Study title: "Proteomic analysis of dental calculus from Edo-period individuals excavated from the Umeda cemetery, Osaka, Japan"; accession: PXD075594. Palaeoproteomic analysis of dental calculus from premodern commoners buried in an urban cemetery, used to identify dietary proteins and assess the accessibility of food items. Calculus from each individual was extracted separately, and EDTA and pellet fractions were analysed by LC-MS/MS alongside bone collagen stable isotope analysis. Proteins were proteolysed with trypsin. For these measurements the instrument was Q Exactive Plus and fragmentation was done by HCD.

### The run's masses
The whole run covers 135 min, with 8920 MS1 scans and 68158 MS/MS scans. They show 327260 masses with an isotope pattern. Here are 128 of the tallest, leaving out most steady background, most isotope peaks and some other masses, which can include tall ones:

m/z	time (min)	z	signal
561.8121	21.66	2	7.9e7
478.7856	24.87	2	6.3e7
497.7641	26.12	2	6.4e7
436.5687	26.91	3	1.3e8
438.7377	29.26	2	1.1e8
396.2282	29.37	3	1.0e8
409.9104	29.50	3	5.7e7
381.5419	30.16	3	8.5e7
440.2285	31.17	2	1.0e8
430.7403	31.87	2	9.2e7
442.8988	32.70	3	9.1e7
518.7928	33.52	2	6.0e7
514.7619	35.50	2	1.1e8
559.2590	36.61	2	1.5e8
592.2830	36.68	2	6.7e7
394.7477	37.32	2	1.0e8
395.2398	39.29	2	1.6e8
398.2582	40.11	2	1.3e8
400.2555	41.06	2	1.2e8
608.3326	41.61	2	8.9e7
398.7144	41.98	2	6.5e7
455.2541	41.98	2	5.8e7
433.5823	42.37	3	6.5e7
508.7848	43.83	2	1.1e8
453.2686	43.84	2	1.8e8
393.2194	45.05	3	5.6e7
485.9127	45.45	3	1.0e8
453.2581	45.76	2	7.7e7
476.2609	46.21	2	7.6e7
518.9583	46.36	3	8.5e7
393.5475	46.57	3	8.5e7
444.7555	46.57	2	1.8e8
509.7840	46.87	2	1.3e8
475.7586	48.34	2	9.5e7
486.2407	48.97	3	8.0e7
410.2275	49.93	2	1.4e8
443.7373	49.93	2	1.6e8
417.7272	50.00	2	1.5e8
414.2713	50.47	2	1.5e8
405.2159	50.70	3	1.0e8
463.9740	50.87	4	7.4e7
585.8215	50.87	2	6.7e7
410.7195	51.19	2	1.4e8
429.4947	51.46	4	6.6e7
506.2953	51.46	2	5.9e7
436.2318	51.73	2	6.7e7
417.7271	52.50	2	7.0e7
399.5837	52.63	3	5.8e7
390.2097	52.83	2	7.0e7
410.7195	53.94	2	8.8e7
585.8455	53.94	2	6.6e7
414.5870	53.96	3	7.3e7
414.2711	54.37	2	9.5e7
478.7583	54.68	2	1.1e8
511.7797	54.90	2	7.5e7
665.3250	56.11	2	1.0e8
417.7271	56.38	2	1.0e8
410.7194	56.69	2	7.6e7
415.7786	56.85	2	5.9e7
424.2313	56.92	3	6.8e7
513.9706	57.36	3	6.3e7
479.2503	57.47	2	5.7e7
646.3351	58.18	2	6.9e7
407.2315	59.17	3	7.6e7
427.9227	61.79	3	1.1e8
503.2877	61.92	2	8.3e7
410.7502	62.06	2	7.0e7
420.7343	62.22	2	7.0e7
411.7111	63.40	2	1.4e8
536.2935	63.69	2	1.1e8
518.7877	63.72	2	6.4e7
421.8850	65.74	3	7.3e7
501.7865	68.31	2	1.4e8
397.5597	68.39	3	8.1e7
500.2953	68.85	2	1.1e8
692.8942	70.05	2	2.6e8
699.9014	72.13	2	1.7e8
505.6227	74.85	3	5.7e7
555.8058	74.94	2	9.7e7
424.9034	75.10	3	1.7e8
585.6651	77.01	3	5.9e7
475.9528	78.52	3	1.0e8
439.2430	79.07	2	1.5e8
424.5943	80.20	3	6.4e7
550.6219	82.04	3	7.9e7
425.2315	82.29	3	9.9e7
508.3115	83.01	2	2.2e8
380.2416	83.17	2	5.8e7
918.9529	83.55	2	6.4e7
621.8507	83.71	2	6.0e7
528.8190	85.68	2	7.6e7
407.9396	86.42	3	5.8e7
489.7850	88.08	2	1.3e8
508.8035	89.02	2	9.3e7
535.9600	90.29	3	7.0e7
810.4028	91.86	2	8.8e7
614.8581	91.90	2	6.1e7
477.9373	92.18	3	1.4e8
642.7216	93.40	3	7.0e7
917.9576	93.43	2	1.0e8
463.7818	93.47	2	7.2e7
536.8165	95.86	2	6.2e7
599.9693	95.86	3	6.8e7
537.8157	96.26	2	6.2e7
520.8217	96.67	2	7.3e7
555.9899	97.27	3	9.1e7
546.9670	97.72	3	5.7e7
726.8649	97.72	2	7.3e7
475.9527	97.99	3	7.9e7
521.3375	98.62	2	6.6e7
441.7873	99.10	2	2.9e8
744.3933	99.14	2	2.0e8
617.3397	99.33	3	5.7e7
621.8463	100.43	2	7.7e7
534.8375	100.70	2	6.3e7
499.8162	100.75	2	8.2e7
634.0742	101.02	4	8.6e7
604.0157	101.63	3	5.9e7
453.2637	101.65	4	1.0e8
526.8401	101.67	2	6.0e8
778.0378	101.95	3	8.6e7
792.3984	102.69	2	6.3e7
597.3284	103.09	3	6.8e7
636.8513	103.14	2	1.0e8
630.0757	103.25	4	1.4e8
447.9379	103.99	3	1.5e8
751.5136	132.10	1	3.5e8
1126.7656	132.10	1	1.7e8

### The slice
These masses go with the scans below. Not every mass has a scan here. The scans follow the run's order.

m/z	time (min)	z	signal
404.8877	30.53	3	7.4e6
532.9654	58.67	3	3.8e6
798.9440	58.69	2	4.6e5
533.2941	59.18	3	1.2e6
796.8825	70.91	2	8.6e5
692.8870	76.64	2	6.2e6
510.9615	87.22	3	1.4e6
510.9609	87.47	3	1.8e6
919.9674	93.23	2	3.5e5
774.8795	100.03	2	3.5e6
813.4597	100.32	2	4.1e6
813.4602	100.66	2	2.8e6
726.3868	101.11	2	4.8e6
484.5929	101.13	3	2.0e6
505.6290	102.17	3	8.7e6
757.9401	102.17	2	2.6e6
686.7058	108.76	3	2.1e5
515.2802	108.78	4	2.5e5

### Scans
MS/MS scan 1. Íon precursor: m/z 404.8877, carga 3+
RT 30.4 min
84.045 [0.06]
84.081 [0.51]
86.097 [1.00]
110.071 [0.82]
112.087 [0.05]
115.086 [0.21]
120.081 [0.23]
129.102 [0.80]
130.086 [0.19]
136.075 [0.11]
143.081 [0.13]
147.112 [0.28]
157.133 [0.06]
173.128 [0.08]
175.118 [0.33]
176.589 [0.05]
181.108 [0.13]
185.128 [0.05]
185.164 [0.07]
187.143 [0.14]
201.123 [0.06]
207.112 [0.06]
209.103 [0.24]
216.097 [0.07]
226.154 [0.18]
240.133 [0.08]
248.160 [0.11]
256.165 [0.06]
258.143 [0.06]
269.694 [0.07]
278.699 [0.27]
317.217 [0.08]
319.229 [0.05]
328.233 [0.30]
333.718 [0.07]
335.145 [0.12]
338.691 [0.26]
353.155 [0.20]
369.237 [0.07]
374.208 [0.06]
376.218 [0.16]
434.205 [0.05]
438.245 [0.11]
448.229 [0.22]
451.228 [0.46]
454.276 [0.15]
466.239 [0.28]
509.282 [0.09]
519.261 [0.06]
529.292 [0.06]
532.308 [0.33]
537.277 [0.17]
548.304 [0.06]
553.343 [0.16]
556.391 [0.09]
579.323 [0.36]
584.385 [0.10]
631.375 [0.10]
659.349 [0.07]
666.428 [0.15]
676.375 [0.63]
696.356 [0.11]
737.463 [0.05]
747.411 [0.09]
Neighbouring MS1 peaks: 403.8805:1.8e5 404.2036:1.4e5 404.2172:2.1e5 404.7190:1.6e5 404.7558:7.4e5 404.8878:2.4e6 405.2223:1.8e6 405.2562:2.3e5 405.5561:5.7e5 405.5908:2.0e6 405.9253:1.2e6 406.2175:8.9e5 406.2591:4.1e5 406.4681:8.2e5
Interpretation: HAGSLAPKFER
Match confidence: very high, 99%
Competing matches: none found
Fragment assignments: 86.097 -> immonium L/I, 110.071 -> immonium H, 676.375 -> y5, 84.081 -> immonium K-17, 451.228 -> y3, 579.323 -> y4, 175.118 -> y1, 466.239 -> b5, 338.691 -> y5^2, 209.103 -> b2, 120.081 -> immonium F, 448.229 -> b5-18, 353.155 -> b4, 226.154 -> int. PK, 537.277 -> b6, 181.108 -> a2, 335.145 -> b4-18, 438.245 -> a5, 747.411 -> y6, 509.282 -> a6, 240.133 -> int. GSL-18, 173.128 -> int. SL-28, 216.097 -> int. AGS, 659.349 -> y5-17, 201.123 -> int. SL, 84.045 -> immonium E-18, 374.208 -> y6^2, 258.143 -> int. GSL, 157.133 -> int. LA-28, 529.292 -> y10-18^2, 519.261 -> b6-18, 112.087 -> immonium R-17, 434.205 -> y3-17, 185.128 -> int. LA

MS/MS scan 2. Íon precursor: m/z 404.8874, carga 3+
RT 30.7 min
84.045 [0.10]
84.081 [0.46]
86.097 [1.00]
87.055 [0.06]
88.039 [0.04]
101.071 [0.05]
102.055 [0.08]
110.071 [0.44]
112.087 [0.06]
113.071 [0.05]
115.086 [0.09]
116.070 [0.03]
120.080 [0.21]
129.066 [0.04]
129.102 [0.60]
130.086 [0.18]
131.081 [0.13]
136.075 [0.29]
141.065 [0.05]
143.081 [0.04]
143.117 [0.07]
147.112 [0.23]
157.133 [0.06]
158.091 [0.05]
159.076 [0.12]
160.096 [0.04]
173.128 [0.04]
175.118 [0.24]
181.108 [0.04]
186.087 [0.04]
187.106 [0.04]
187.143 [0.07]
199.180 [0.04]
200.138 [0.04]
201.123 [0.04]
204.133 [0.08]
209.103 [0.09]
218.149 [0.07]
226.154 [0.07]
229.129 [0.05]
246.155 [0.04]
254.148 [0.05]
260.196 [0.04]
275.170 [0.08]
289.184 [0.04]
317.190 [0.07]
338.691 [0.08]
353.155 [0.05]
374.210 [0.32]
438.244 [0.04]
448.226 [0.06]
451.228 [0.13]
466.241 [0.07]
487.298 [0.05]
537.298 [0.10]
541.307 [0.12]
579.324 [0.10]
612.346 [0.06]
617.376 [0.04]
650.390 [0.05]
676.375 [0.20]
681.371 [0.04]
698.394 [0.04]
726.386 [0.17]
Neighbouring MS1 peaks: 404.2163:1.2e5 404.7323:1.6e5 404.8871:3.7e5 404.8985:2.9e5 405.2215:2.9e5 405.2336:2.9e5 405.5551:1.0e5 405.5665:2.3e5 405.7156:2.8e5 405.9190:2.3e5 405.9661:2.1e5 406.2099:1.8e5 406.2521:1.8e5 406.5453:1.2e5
Same precursor as scan 1 and at about the same time. The peaks in common include that scan's b4, b5, y1, y3, y4, y5, y5^2 and y6^2.
Interpretation: HAGSLAPKFER
Match confidence: very high, 99%
Competing matches: none found
Fragment assignments: 86.097 -> immonium L/I, 84.081 -> immonium K-17, 110.071 -> immonium H, 374.210 -> y6^2, 175.118 -> y1, 120.080 -> immonium F, 676.375 -> y5, 451.228 -> y3, 579.324 -> y4, 84.045 -> immonium E-18, 209.103 -> b2, 102.055 -> immonium E, 338.691 -> y5^2, 466.241 -> b5, 226.154 -> int. PK, 112.087 -> immonium R-17, 448.226 -> b5-18, 353.155 -> b4, 101.071 -> int. AG-28, 158.091 -> y1-17, 129.066 -> int. AG, 173.128 -> int. SL-28, 438.244 -> a5, 181.108 -> a2, 201.123 -> int. SL

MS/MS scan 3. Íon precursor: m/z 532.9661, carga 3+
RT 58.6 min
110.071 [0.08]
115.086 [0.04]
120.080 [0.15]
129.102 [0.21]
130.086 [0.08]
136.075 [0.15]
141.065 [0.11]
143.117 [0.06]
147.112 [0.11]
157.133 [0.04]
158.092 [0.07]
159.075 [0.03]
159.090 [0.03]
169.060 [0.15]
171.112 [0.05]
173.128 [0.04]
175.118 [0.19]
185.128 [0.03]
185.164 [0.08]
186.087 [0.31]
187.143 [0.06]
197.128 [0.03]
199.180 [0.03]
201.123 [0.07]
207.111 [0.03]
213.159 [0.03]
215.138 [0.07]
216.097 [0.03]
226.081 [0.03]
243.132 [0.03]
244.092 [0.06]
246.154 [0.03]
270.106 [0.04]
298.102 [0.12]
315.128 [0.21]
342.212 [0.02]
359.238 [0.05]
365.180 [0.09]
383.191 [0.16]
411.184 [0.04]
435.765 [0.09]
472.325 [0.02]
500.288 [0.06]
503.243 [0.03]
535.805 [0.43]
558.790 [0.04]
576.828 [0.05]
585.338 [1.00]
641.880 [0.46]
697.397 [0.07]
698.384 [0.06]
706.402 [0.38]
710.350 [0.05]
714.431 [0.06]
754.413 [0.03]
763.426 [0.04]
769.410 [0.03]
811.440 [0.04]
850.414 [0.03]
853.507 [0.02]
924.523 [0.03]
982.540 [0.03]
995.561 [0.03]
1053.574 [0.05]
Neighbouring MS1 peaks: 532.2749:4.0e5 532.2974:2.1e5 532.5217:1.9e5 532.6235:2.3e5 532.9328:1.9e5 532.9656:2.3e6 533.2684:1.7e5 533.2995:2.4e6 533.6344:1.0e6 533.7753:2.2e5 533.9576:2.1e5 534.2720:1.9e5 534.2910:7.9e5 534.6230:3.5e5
Interpretation: ANEIVAERGNAILAR
Match confidence: very high, 99%
Competing matches: none found
Fragment assignments: 585.338 -> y11^2, 641.880 -> y12^2, 535.805 -> y10^2, 706.402 -> y13^2, 186.087 -> b2, 315.128 -> b3, 175.118 -> y1, 169.060 -> b2-17, 298.102 -> b3-17, 435.765 -> y8^2, 185.164 -> int. IV-28, 697.397 -> y7-17, 158.092 -> a2, 215.138 -> int. EI-28, 143.117 -> int. VA-28, 244.092 -> int. NE, 500.288 -> y9^2, 1053.574 -> y10-17, 171.112 -> int. VA, 359.238 -> y3, 576.828 -> y11-17^2, 763.426 -> y14^2, 157.133 -> int. AI-28, 411.184 -> b4-17, 213.159 -> int. IV, 982.540 -> y9-17, 243.132 -> int. EI, 246.154 -> y2, 754.413 -> y14-18^2, 216.097 -> int. NE-28, 226.081 -> int. NE-18, 185.128 -> int. AI, 472.325 -> y4, 342.212 -> y3-17

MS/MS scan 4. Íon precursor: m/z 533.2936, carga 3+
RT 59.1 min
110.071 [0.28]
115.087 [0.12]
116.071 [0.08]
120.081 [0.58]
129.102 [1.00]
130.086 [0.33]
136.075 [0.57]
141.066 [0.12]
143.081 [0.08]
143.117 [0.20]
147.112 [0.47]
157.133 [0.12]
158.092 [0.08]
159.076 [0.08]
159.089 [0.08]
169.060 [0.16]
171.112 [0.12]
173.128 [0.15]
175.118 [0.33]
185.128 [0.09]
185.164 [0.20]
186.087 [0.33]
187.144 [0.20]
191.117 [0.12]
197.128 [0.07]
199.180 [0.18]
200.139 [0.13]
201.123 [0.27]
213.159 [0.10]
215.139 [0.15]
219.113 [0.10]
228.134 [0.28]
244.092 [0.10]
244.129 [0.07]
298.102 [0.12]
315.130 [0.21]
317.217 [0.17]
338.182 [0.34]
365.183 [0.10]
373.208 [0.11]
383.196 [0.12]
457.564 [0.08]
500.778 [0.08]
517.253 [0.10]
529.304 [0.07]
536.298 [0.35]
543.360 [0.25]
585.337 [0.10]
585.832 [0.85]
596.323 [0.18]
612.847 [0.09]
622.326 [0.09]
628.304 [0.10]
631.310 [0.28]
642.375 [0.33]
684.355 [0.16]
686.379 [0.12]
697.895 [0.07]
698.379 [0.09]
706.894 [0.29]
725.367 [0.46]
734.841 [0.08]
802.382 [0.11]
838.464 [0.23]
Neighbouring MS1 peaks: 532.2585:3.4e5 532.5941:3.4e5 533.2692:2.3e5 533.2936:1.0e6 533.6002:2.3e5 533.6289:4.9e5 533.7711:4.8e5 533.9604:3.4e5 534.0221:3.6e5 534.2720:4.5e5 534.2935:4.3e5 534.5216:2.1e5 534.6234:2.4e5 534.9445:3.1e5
Relative to scan 3, the neutral mass is about 0.98 Da heavier. The peaks in common include scan 3's b2, b3 and y1. Shifted by that mass, divided by the ion's charge: that scan's y9^2 to 500.778, y10^2 to 536.298, y11^2 to 585.832, y12^2 to 642.375, y13^2 to 706.894.
Interpretation: ANEIVAERGN[Deamidated]AILAR
Match confidence: high, 95%
Competing matches: none found
Fragment assignments: 585.832 -> y11^2, 536.298 -> y10^2, 175.118 -> y1, 642.375 -> y12^2, 186.087 -> b2, 706.894 -> y13^2, 543.360 -> y5, 315.130 -> b3, 169.060 -> b2-17, 298.102 -> b3-17, 244.092 -> int. GN[Deamidated]A, 698.379 -> y7-17, 158.092 -> a2, 500.778 -> y9^2, 697.895 -> y13-18^2

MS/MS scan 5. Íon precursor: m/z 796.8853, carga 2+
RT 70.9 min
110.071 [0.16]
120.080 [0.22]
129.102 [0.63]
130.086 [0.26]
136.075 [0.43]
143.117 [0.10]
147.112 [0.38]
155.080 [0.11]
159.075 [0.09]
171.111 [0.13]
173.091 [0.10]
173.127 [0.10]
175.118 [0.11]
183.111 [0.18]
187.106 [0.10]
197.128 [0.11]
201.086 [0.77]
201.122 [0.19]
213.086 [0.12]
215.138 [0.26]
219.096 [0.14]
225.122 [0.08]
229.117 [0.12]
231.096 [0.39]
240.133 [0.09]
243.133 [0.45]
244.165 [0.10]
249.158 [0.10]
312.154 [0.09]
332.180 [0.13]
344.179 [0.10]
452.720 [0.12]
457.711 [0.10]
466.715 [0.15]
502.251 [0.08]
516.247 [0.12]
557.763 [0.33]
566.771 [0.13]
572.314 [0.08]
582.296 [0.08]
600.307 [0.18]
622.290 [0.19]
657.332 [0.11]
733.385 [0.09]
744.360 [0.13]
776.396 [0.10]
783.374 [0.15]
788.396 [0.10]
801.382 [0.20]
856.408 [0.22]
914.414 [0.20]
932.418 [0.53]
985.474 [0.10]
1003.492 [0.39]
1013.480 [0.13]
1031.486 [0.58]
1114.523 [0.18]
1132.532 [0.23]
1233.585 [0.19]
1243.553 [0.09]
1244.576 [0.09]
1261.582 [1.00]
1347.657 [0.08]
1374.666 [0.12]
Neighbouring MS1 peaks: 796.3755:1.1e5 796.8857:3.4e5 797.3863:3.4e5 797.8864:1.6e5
Interpretation: EGGRTVGSGMVTEIEA
Match confidence: very high, 99%
Competing matches: none found
Fragment assignments: 1261.582 -> b13, 201.086 -> y2-18, 1031.486 -> b11, 932.418 -> b10, 243.133 -> int. EI, 231.096 -> int. TE, 1003.492 -> a11, 557.763 -> b12-18^2, 215.138 -> int. EI-28, 1132.532 -> b12, 801.382 -> b9, 914.414 -> b10-18, 1233.585 -> a13, 622.290 -> b13-18^2, 201.122 -> int. TV, 183.111 -> int. TV-18, 1114.523 -> b12-18, 600.307 -> b6, 466.715 -> b10^2, 783.374 -> b9-18, 219.096 -> y2, 332.180 -> y3, 1013.480 -> b11-18, 566.771 -> b12^2, 744.360 -> b8, 1374.666 -> b14, 213.086 -> int. TE-18, 516.247 -> b11^2, 657.332 -> b7, 173.127 -> int. TV-28, 344.179 -> int. TEI, 457.711 -> b10-18^2, 1243.553 -> b13-18, 159.075 -> a2, 572.314 -> a6, 225.122 -> int. EI-18, 582.296 -> b6-18

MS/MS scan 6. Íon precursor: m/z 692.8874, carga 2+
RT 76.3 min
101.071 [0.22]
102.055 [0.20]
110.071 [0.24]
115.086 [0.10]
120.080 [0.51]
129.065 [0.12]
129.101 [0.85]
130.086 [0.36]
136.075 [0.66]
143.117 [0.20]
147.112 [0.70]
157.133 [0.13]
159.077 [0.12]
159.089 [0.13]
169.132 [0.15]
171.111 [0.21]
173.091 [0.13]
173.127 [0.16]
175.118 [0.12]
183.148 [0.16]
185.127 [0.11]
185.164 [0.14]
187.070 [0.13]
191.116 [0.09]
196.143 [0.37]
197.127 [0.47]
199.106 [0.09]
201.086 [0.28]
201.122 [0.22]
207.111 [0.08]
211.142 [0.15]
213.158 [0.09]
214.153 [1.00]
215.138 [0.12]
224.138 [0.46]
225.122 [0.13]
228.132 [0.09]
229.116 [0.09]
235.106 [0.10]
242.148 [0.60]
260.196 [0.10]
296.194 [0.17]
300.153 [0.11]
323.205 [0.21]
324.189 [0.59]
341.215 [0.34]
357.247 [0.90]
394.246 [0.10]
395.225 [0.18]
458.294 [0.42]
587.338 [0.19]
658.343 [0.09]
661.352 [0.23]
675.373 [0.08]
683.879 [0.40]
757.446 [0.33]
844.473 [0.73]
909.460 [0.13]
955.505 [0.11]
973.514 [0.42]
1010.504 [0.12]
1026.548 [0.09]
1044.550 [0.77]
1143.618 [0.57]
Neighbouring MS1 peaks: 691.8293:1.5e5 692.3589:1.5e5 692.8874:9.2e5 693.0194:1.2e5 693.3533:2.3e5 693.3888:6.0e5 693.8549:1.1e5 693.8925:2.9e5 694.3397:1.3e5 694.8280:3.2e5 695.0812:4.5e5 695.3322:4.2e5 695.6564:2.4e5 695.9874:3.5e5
Interpretation: QLVAESGIQ[Deamidated]TPIK
Match confidence: very high, 99%
Competing matches: none found
Fragment assignments: 214.153 -> a2, 357.247 -> y3, 129.101 -> y1-18, 1044.550 -> y10, 844.473 -> y8, 147.112 -> y1, 242.148 -> b2, 324.189 -> b3-17, 1143.618 -> y11, 224.138 -> b2-18, 973.514 -> y9, 458.294 -> y4, 683.879 -> p-18^2, 130.086 -> y1-17, 341.215 -> b3, 757.446 -> y7, 201.086 -> int. AE, 101.071 -> a1, 171.111 -> int. VA, 323.205 -> b3-18, 143.117 -> int. VA-28, 102.055 -> immonium E, 587.338 -> y5, 395.225 -> b4-17, 183.148 -> int. PI-28, 211.142 -> int. PI, 185.164 -> int. LV-28, 909.460 -> b9-18, 173.091 -> int. AE-28, 225.122 -> b2-17, 1010.504 -> b10-18, 300.153 -> int. VAE, 955.505 -> y9-18, 260.196 -> y2, 394.246 -> b4-18, 1026.548 -> y10-18, 199.106 -> int. TP, 213.158 -> int. LV

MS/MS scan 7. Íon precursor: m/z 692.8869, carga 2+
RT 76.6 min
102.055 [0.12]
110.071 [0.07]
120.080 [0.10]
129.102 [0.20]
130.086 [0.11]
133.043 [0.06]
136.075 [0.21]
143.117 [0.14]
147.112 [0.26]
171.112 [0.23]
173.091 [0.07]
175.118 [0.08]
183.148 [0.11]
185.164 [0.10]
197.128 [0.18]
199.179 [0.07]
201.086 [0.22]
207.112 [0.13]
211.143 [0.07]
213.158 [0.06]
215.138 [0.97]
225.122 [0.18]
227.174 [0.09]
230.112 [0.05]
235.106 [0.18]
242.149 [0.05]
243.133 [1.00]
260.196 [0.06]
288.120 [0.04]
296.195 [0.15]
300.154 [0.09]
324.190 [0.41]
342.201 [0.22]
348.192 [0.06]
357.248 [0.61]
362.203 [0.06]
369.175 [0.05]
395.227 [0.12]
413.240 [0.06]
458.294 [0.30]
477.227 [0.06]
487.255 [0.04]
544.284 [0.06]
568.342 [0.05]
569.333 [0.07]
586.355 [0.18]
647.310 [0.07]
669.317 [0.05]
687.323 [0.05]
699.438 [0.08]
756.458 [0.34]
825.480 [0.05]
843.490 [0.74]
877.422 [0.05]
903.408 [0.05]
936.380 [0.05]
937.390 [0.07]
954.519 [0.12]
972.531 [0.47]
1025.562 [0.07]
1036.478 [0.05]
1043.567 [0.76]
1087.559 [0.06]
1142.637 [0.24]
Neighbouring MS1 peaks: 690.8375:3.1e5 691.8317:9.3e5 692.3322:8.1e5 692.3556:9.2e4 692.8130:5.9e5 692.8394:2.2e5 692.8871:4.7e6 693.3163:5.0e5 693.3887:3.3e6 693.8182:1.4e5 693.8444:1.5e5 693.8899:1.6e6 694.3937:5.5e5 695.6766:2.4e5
Same precursor as scan 6 and at about the same time. A modification may sit on another residue here, which would move the fragments between the two sites. Shared peaks include that scan's y1, y2, y3 and y4.
Interpretation: Q[Deamidated]LVAESGIQTPIK
Match confidence: very high, 99%
Competing matches: none found
Fragment assignments: 243.133 -> b2, 215.138 -> a2, 1043.567 -> y10, 843.490 -> y8, 357.248 -> y3, 972.531 -> y9, 324.190 -> b3-18, 756.458 -> y7, 458.294 -> y4, 147.112 -> y1, 1142.637 -> y11, 171.112 -> int. VA, 201.086 -> int. AE, 342.201 -> b3, 129.102 -> y1-18, 225.122 -> b2-18, 586.355 -> y5, 143.117 -> int. VA-28, 395.227 -> b4-18, 102.055 -> a1, 954.519 -> y9-18, 183.148 -> int. PI-28, 130.086 -> y1-17, 185.164 -> int. LV-28, 300.154 -> int. VAE, 699.438 -> y6, 211.143 -> int. PI, 1025.562 -> y10-18, 173.091 -> int. AE-28, 213.158 -> int. LV, 413.240 -> b4, 260.196 -> y2, 568.342 -> y5-18, 825.480 -> y8-18, 230.112 -> int. QT, 242.149 -> int. IQ, 288.120 -> int. AES

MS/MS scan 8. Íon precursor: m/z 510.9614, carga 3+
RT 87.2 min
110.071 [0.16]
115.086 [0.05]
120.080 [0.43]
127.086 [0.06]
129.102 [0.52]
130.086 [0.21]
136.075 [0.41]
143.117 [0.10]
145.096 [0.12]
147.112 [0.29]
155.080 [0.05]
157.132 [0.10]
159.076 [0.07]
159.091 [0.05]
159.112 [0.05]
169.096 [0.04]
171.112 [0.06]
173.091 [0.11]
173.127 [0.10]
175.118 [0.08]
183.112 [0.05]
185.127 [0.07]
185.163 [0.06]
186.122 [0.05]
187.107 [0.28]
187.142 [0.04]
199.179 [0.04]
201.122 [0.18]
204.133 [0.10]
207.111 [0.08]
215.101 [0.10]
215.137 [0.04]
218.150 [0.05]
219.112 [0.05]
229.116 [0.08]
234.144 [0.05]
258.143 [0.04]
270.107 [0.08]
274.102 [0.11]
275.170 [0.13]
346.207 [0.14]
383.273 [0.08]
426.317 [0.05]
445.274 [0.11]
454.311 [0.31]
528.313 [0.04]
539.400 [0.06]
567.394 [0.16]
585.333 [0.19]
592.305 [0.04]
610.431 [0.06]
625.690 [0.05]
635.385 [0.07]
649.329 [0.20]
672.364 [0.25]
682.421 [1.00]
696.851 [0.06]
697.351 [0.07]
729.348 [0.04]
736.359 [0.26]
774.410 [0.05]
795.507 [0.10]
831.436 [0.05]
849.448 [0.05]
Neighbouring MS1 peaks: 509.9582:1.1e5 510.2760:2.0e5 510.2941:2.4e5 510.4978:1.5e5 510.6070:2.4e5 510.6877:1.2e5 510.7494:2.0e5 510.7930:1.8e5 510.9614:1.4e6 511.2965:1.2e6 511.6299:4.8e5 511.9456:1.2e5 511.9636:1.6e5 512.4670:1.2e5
Interpretation: RLIALDLSGM[Oxidation]VAGAK
Match confidence: very high, 99%
Competing matches: none found
Fragment assignments: 682.421 -> b6, 129.102 -> y1-18, 454.311 -> b4, 147.112 -> y1, 736.359 -> y8, 672.364 -> y8-64, 130.086 -> y1-17, 649.329 -> y7, 585.333 -> y7-64, 201.122 -> y2-17, 567.394 -> b5, 346.207 -> y4, 275.170 -> y3, 445.274 -> y5, 795.507 -> b7, 157.132 -> int. IA-28, 143.117 -> int. VA-28, 229.116 -> int. LD, 383.273 -> b3, 185.127 -> int. IA, 127.086 -> b2-17^2, 171.112 -> int. VA, 539.400 -> a5, 849.448 -> y9, 218.150 -> y2, 831.436 -> y9-18, 426.317 -> a4, 592.305 -> y6, 528.313 -> y6-64, 258.143 -> y3-17

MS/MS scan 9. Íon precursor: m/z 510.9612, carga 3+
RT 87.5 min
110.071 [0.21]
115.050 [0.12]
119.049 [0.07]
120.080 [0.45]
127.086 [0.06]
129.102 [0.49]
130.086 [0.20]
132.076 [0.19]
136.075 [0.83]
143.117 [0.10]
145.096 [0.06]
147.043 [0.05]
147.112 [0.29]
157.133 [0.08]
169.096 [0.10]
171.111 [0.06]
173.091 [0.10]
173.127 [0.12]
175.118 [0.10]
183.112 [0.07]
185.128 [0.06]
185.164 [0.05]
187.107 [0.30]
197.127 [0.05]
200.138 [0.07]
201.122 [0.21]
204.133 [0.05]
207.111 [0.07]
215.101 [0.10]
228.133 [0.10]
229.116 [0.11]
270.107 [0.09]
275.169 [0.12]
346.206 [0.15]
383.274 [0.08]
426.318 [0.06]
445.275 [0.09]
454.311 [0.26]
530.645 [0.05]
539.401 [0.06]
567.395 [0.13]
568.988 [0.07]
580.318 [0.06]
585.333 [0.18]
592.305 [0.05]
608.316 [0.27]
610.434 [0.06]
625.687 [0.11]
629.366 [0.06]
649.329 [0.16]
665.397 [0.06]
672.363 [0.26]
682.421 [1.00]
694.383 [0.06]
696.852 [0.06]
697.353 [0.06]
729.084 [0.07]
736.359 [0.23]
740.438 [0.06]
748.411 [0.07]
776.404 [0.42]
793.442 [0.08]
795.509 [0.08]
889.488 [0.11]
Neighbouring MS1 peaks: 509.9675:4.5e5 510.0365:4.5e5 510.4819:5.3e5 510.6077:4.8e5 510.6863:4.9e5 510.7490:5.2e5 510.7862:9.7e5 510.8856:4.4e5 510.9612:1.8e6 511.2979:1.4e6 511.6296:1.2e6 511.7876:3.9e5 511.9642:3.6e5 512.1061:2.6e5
Same precursor as scan 8 and at about the same time. The peaks in common include that scan's b7, y1, y3, y4, y5, y6, y7 and y8.
Interpretation: RLIALDLSGM[Oxidation]VAGAK
Match confidence: very high, 99%
Competing matches: none found
Fragment assignments: 682.421 -> b6, 129.102 -> y1-18, 147.112 -> y1, 672.363 -> y8-64, 454.311 -> b4, 736.359 -> y8, 201.122 -> y2-17, 130.086 -> y1-17, 585.333 -> y7-64, 649.329 -> y7, 346.206 -> y4, 567.395 -> b5, 275.169 -> y3, 228.133 -> int. VAG, 445.275 -> y5, 795.509 -> b7, 383.274 -> b3, 200.138 -> y2-18, 665.397 -> b6-17, 426.318 -> a4, 539.401 -> a5, 127.086 -> b2-17^2, 592.305 -> y6

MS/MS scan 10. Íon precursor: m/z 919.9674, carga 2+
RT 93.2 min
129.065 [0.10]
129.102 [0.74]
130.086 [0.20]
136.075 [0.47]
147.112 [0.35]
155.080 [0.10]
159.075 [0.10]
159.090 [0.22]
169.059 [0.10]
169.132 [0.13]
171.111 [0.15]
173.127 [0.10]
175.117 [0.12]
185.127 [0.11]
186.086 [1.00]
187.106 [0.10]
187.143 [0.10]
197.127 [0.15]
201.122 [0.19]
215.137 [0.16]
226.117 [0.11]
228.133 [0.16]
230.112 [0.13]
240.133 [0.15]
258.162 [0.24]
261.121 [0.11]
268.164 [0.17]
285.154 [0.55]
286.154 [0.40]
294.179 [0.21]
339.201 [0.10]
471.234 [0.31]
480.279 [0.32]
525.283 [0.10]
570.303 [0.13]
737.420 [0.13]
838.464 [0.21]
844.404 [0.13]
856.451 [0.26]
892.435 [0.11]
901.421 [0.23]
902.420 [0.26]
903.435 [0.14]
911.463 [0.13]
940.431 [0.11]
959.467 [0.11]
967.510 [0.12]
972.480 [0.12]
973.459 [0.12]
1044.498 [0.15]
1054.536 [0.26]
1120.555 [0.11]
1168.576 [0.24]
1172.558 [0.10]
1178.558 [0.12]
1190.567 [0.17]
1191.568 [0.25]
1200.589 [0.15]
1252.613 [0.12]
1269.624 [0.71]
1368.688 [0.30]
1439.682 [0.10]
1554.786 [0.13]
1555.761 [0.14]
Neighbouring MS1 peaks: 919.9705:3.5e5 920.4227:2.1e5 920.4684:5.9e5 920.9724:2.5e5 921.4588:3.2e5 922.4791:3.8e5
Interpretation: GQVWVTNSETGTVSVFK
Match confidence: very high, 99%
Competing matches: none found
Fragment assignments: 186.086 -> b2, 129.102 -> y1-18, 1269.624 -> y12, 285.154 -> b3, 286.154 -> int. VW, 147.112 -> y1, 480.279 -> y4, 471.234 -> b4, 1368.688 -> y13, 1054.536 -> y10, 1168.576 -> y11, 159.090 -> immonium W, 294.179 -> y2, 838.464 -> y8, 130.086 -> y1-17, 201.122 -> int. VT, 228.133 -> int. QV, 1554.786 -> y14, 570.303 -> b5, 737.420 -> y7, 1252.613 -> y12-17, 967.510 -> y9, 169.059 -> b2-17, 187.106 -> int. VS, 173.127 -> int. VT-28, 159.075 -> int. TG

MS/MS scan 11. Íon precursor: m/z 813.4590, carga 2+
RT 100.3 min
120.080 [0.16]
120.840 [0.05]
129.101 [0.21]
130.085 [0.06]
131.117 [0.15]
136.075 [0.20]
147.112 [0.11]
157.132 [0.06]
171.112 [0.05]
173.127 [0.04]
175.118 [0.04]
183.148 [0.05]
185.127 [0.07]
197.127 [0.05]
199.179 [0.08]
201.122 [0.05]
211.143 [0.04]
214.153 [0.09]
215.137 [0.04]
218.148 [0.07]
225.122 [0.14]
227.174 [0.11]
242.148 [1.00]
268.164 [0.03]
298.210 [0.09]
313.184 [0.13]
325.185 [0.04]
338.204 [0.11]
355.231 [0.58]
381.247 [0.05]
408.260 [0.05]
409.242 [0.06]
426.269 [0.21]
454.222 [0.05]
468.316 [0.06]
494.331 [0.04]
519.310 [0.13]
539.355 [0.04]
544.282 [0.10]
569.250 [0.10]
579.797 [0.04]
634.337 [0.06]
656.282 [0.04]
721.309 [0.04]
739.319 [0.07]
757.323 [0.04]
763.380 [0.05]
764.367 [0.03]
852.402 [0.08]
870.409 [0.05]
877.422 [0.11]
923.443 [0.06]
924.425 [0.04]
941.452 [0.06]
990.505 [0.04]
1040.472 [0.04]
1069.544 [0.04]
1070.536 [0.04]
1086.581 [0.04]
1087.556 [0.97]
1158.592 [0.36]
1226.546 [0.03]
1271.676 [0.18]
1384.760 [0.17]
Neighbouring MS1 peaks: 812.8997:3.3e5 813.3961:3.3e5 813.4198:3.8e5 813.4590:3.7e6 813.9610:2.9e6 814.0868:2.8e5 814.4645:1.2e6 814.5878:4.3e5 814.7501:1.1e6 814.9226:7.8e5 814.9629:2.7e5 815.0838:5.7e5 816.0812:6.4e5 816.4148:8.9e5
Interpretation: IQLLAPLNDESTIAK
Match confidence: very high, 98%
Competing matches: none found
Fragment assignments: 242.148 -> b2, 1087.556 -> y10, 355.231 -> b3, 1158.592 -> y11, 129.101 -> y1-18, 426.269 -> int. QLLA, 1271.676 -> y12, 1384.760 -> y13, 225.122 -> b2-17, 519.310 -> y5, 147.112 -> y1, 877.422 -> y8, 227.174 -> int. LL, 338.204 -> b3-17, 544.282 -> y10^2, 569.250 -> int. PLNDE, 298.210 -> int. LLA, 214.153 -> a2, 199.179 -> int. LL-28, 185.127 -> int. LA, 218.148 -> y2, 130.085 -> y1-17, 157.132 -> int. LA-28, 468.316 -> b4, 201.122 -> y2-17, 197.127 -> int. TI-18, 763.380 -> y7, 183.148 -> int. PL-28, 1070.536 -> y10-17, 990.505 -> y9, 325.185 -> int. PLN, 215.137 -> int. TI, 211.143 -> int. PL, 1069.544 -> y10-18, 579.797 -> y11^2, 656.282 -> int. PLNDES, 539.355 -> b5

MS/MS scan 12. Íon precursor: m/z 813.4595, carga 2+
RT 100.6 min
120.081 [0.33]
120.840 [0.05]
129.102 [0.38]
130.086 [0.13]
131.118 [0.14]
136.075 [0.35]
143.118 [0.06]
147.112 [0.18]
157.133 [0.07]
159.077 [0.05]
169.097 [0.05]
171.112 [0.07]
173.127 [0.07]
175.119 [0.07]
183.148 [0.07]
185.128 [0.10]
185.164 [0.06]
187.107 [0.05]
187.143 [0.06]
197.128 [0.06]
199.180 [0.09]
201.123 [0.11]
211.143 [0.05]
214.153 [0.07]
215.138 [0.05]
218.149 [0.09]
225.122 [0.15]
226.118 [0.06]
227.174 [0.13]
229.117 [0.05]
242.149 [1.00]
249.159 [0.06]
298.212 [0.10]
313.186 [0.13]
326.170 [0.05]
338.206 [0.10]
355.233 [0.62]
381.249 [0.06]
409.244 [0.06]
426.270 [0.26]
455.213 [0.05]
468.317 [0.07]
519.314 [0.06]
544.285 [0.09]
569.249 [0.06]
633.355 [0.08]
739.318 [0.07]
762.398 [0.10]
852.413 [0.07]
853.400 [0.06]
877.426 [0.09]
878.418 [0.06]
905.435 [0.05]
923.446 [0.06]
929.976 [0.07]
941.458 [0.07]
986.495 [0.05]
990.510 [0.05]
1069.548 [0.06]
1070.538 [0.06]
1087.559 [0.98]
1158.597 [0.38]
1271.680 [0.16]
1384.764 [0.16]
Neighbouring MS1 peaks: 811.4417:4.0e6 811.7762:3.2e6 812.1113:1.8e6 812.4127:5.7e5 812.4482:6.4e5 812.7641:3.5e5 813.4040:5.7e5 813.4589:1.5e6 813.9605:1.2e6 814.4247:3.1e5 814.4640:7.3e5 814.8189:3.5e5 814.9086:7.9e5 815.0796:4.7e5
Same precursor as scan 11 and at about the same time. The peaks in common include that scan's y5, y8, y9, y10, y10^2, y11, y12 and y13.
Interpretation: IQLLAPLNDESTIAK
Match confidence: very high, 99%
Competing matches: none found
Fragment assignments: 242.149 -> b2, 1087.559 -> y10, 355.233 -> b3, 129.102 -> y1-18, 1158.597 -> y11, 426.270 -> int. QLLA, 147.112 -> y1, 1271.680 -> y12, 1384.764 -> y13, 225.122 -> b2-17, 227.174 -> int. LL, 130.086 -> y1-17, 201.123 -> y2-17, 185.128 -> int. LA, 338.206 -> b3-17, 298.212 -> int. LLA, 877.426 -> y8, 199.180 -> int. LL-28, 218.149 -> y2, 544.285 -> y10^2, 214.153 -> a2, 183.148 -> int. PL-28, 157.133 -> int. LA-28, 468.317 -> b4, 197.128 -> int. TI-18, 1069.548 -> y10-18, 1070.538 -> y10-17, 187.143 -> int. TI-28, 519.314 -> y5, 215.138 -> int. TI, 169.097 -> int. AP, 990.510 -> y9, 211.143 -> int. PL

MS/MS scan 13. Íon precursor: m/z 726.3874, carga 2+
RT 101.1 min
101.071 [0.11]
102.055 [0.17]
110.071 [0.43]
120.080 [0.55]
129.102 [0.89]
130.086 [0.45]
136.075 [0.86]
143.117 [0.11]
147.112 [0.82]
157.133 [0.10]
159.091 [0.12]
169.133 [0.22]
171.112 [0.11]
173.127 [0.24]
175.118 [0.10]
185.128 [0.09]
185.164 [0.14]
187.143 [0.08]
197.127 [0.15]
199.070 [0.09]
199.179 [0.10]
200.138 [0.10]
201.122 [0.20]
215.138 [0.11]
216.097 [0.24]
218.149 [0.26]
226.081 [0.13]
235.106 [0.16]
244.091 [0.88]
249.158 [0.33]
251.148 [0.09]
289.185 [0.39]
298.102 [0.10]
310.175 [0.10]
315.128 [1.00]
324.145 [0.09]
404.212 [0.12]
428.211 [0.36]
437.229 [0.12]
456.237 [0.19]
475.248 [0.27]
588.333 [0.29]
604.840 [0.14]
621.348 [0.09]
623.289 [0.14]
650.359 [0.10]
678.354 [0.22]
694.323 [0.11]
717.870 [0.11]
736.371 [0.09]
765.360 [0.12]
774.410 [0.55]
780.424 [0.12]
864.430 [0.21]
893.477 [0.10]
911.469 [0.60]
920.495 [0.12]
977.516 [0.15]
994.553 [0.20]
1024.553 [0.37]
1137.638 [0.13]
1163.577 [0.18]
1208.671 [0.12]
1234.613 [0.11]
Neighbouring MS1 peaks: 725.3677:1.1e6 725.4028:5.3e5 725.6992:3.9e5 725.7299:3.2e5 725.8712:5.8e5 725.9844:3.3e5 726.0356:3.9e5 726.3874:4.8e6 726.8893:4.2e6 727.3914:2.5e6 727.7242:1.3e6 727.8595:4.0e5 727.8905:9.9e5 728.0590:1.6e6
Interpretation: NEALLHWIADAAK
Match confidence: very high, 99%
Competing matches: none found
Fragment assignments: 315.128 -> b3, 129.102 -> y1-18, 244.091 -> b2, 147.112 -> y1, 911.469 -> y8, 774.410 -> y7, 130.086 -> y1-17, 110.071 -> immonium H, 289.185 -> y3, 1024.553 -> y9, 428.211 -> b4, 588.333 -> y6, 475.248 -> y5, 218.149 -> y2, 216.097 -> a2, 678.354 -> b6, 864.430 -> b7, 201.122 -> y2-17, 456.237 -> y8^2, 1163.577 -> b10, 102.055 -> immonium E, 977.516 -> b8, 604.840 -> y11^2, 226.081 -> b2-18, 1137.638 -> y10, 159.091 -> immonium W, 437.229 -> int. LHW, 404.212 -> y4, 1208.671 -> y11, 1234.613 -> b11, 717.870 -> p-17^2, 298.102 -> b3-17, 157.133 -> int. AL-28, 200.138 -> y2-18, 650.359 -> a6, 251.148 -> int. LH, 185.128 -> int. AL, 324.145 -> int. HW

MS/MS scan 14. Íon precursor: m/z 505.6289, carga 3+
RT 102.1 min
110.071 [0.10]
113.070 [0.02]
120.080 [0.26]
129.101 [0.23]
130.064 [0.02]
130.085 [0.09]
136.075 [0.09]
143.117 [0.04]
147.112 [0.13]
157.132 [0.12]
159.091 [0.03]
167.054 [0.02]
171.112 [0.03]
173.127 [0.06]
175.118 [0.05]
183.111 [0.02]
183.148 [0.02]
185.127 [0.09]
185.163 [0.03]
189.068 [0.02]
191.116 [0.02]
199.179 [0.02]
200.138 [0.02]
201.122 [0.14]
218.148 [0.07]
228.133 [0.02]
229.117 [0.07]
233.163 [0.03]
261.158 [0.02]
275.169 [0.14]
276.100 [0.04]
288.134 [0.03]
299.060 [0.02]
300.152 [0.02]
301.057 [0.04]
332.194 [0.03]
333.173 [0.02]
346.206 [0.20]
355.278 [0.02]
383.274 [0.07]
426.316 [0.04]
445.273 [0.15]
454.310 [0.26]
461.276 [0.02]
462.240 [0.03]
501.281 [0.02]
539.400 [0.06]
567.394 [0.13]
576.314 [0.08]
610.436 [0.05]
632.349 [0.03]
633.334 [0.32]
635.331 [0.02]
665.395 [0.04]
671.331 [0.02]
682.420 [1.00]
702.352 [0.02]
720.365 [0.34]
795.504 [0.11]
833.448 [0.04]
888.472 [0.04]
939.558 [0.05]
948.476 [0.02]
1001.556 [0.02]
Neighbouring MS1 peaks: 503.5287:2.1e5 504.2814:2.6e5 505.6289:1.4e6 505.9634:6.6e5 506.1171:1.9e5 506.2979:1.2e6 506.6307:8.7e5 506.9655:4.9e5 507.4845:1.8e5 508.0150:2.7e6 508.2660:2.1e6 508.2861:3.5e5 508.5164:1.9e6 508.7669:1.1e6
Against scan 9, the neutral mass is about 16.00 Da lighter. Recurring here: that scan's b4, b5, b6, b7, y1, y3, y4 and y5. Moved by the same mass: that scan's y6 to 576.314, y7 to 633.334, y8 to 720.365.
Interpretation: RLIALDLSGMVAGAK
Match confidence: very high, 99%
Competing matches: none found
Fragment assignments: 682.420 -> b6, 720.365 -> y8, 633.334 -> y7, 454.310 -> b4, 129.101 -> y1-18, 346.206 -> y4, 445.273 -> y5, 201.122 -> y2-17, 275.169 -> y3, 567.394 -> b5, 147.112 -> y1, 157.132 -> int. IA-28, 795.504 -> b7, 130.085 -> y1-17, 185.127 -> int. IA, 576.314 -> y6, 383.274 -> b3, 218.148 -> y2, 229.117 -> int. LD, 539.400 -> a5, 939.558 -> b9, 665.395 -> b6-17, 143.117 -> int. VA-28, 276.100 -> int. SGM, 426.316 -> a4, 833.448 -> y9, 171.112 -> int. VA, 288.134 -> int. GMV, 702.352 -> y8-18, 300.152 -> int. ALD, 228.133 -> int. VAG, 189.068 -> int. GM, 948.476 -> y10, 461.276 -> b9-18^2, 355.278 -> a3, 200.138 -> y2-18

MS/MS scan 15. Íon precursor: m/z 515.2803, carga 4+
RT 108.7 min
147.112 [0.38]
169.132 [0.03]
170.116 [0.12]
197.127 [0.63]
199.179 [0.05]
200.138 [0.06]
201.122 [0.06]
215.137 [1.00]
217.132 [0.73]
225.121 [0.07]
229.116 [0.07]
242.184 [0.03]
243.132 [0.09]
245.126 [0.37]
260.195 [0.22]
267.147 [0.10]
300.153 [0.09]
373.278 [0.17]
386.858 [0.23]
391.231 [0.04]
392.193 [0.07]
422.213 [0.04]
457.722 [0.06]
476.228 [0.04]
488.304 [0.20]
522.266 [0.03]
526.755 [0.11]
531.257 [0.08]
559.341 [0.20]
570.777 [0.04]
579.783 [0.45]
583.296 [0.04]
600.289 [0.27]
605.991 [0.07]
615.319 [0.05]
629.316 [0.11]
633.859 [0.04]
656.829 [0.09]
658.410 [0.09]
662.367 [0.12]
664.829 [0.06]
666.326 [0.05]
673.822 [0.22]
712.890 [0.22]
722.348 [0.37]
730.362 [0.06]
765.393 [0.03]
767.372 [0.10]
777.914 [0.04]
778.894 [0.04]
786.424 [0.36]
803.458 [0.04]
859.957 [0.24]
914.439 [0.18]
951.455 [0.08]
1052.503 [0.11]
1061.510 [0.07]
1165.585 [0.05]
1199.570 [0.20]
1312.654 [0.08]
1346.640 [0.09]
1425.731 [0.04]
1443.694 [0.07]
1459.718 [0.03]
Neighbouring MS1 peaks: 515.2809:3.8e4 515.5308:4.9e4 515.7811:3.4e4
Interpretation: EIPFFTGHRVTDVADLIK
Match confidence: very high, 99%
Competing matches: none found
Fragment assignments: 215.137 -> a2, 147.112 -> y1, 786.424 -> y14^2, 859.957 -> y15^2, 260.195 -> y2, 712.890 -> y13^2, 559.341 -> y5, 488.304 -> y4, 373.278 -> y3, 662.367 -> y12^2, 300.153 -> int. ADL, 243.132 -> b2, 658.410 -> y6, 225.121 -> b2-18, 392.193 -> int. PFF, 605.991 -> y16^3, 777.914 -> y14-17^2, 633.859 -> y11^2, 242.184 -> y2-18

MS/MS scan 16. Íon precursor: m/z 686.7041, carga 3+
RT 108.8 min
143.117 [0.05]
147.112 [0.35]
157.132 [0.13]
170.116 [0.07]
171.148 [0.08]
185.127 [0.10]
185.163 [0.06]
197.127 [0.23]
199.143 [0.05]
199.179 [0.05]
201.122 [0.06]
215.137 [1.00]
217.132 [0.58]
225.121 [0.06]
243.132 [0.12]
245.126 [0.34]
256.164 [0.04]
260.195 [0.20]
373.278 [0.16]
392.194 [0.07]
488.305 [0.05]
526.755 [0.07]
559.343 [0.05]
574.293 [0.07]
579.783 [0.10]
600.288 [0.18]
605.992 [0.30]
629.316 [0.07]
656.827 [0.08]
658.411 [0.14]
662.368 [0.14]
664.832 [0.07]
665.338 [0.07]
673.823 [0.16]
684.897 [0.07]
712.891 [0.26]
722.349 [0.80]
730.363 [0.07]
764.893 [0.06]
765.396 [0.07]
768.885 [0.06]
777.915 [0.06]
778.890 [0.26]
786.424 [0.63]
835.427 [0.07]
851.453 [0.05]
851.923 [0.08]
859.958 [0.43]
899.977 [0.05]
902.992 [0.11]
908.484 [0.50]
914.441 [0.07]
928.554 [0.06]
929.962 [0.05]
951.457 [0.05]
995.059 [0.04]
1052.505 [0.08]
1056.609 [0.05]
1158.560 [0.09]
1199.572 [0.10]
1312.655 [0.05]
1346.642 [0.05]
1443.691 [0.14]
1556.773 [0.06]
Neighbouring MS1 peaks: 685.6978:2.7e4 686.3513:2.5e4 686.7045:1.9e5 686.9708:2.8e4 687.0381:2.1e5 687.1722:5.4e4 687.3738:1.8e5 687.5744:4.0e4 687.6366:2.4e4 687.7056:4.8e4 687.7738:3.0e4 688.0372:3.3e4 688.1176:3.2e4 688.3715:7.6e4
The same neutral mass as scan 15, in a different charge state and at about the same time. The peaks in common include scan 15's y4, y5, y6, y12^2, y13^2, y14^2, y15^2 and y16^3.
Interpretation: EIPFFTGHRVTDVADLIK
Match confidence: very high, 99%
Competing matches: none found
Fragment assignments: 215.137 -> a2, 786.424 -> y14^2, 217.132 -> int. PF-28, 908.484 -> y16^2, 859.958 -> y15^2, 147.112 -> y1, 245.126 -> int. PF, 605.992 -> y16^3, 712.891 -> y13^2, 260.195 -> y2, 373.278 -> y3, 662.368 -> y12^2, 658.411 -> y6, 243.132 -> b2, 392.194 -> int. PFF, 225.121 -> b2-18, 201.122 -> int. VT, 777.915 -> y14-17^2, 488.305 -> y4, 899.977 -> y16-17^2, 559.343 -> y5, 851.453 -> y15-17^2

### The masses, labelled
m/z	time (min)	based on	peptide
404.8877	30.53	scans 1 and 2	HAGSLAPKFER
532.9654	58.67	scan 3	ANEIVAERGNAILAR
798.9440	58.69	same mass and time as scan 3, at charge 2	ANEIVAERGNAILAR
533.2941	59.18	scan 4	ANEIVAERGN[Deamidated]AILAR
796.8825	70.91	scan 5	EGGRTVGSGMVTEIEA
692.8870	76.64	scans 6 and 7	Q[Deamidated]LVAESGIQTPIK
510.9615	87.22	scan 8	RLIALDLSGM[Oxidation]VAGAK
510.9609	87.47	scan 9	RLIALDLSGM[Oxidation]VAGAK
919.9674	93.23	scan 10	GQVWVTNSETGTVSVFK
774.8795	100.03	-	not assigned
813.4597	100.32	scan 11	IQLLAPLNDESTIAK
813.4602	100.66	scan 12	IQLLAPLNDESTIAK
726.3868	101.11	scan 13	NEALLHWIADAAK
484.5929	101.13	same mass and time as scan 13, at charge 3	NEALLHWIADAAK
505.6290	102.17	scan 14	RLIALDLSGMVAGAK
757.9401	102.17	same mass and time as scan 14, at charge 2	RLIALDLSGMVAGAK
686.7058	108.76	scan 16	EIPFFTGHRVTDVADLIK
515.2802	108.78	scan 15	EIPFFTGHRVTDVADLIK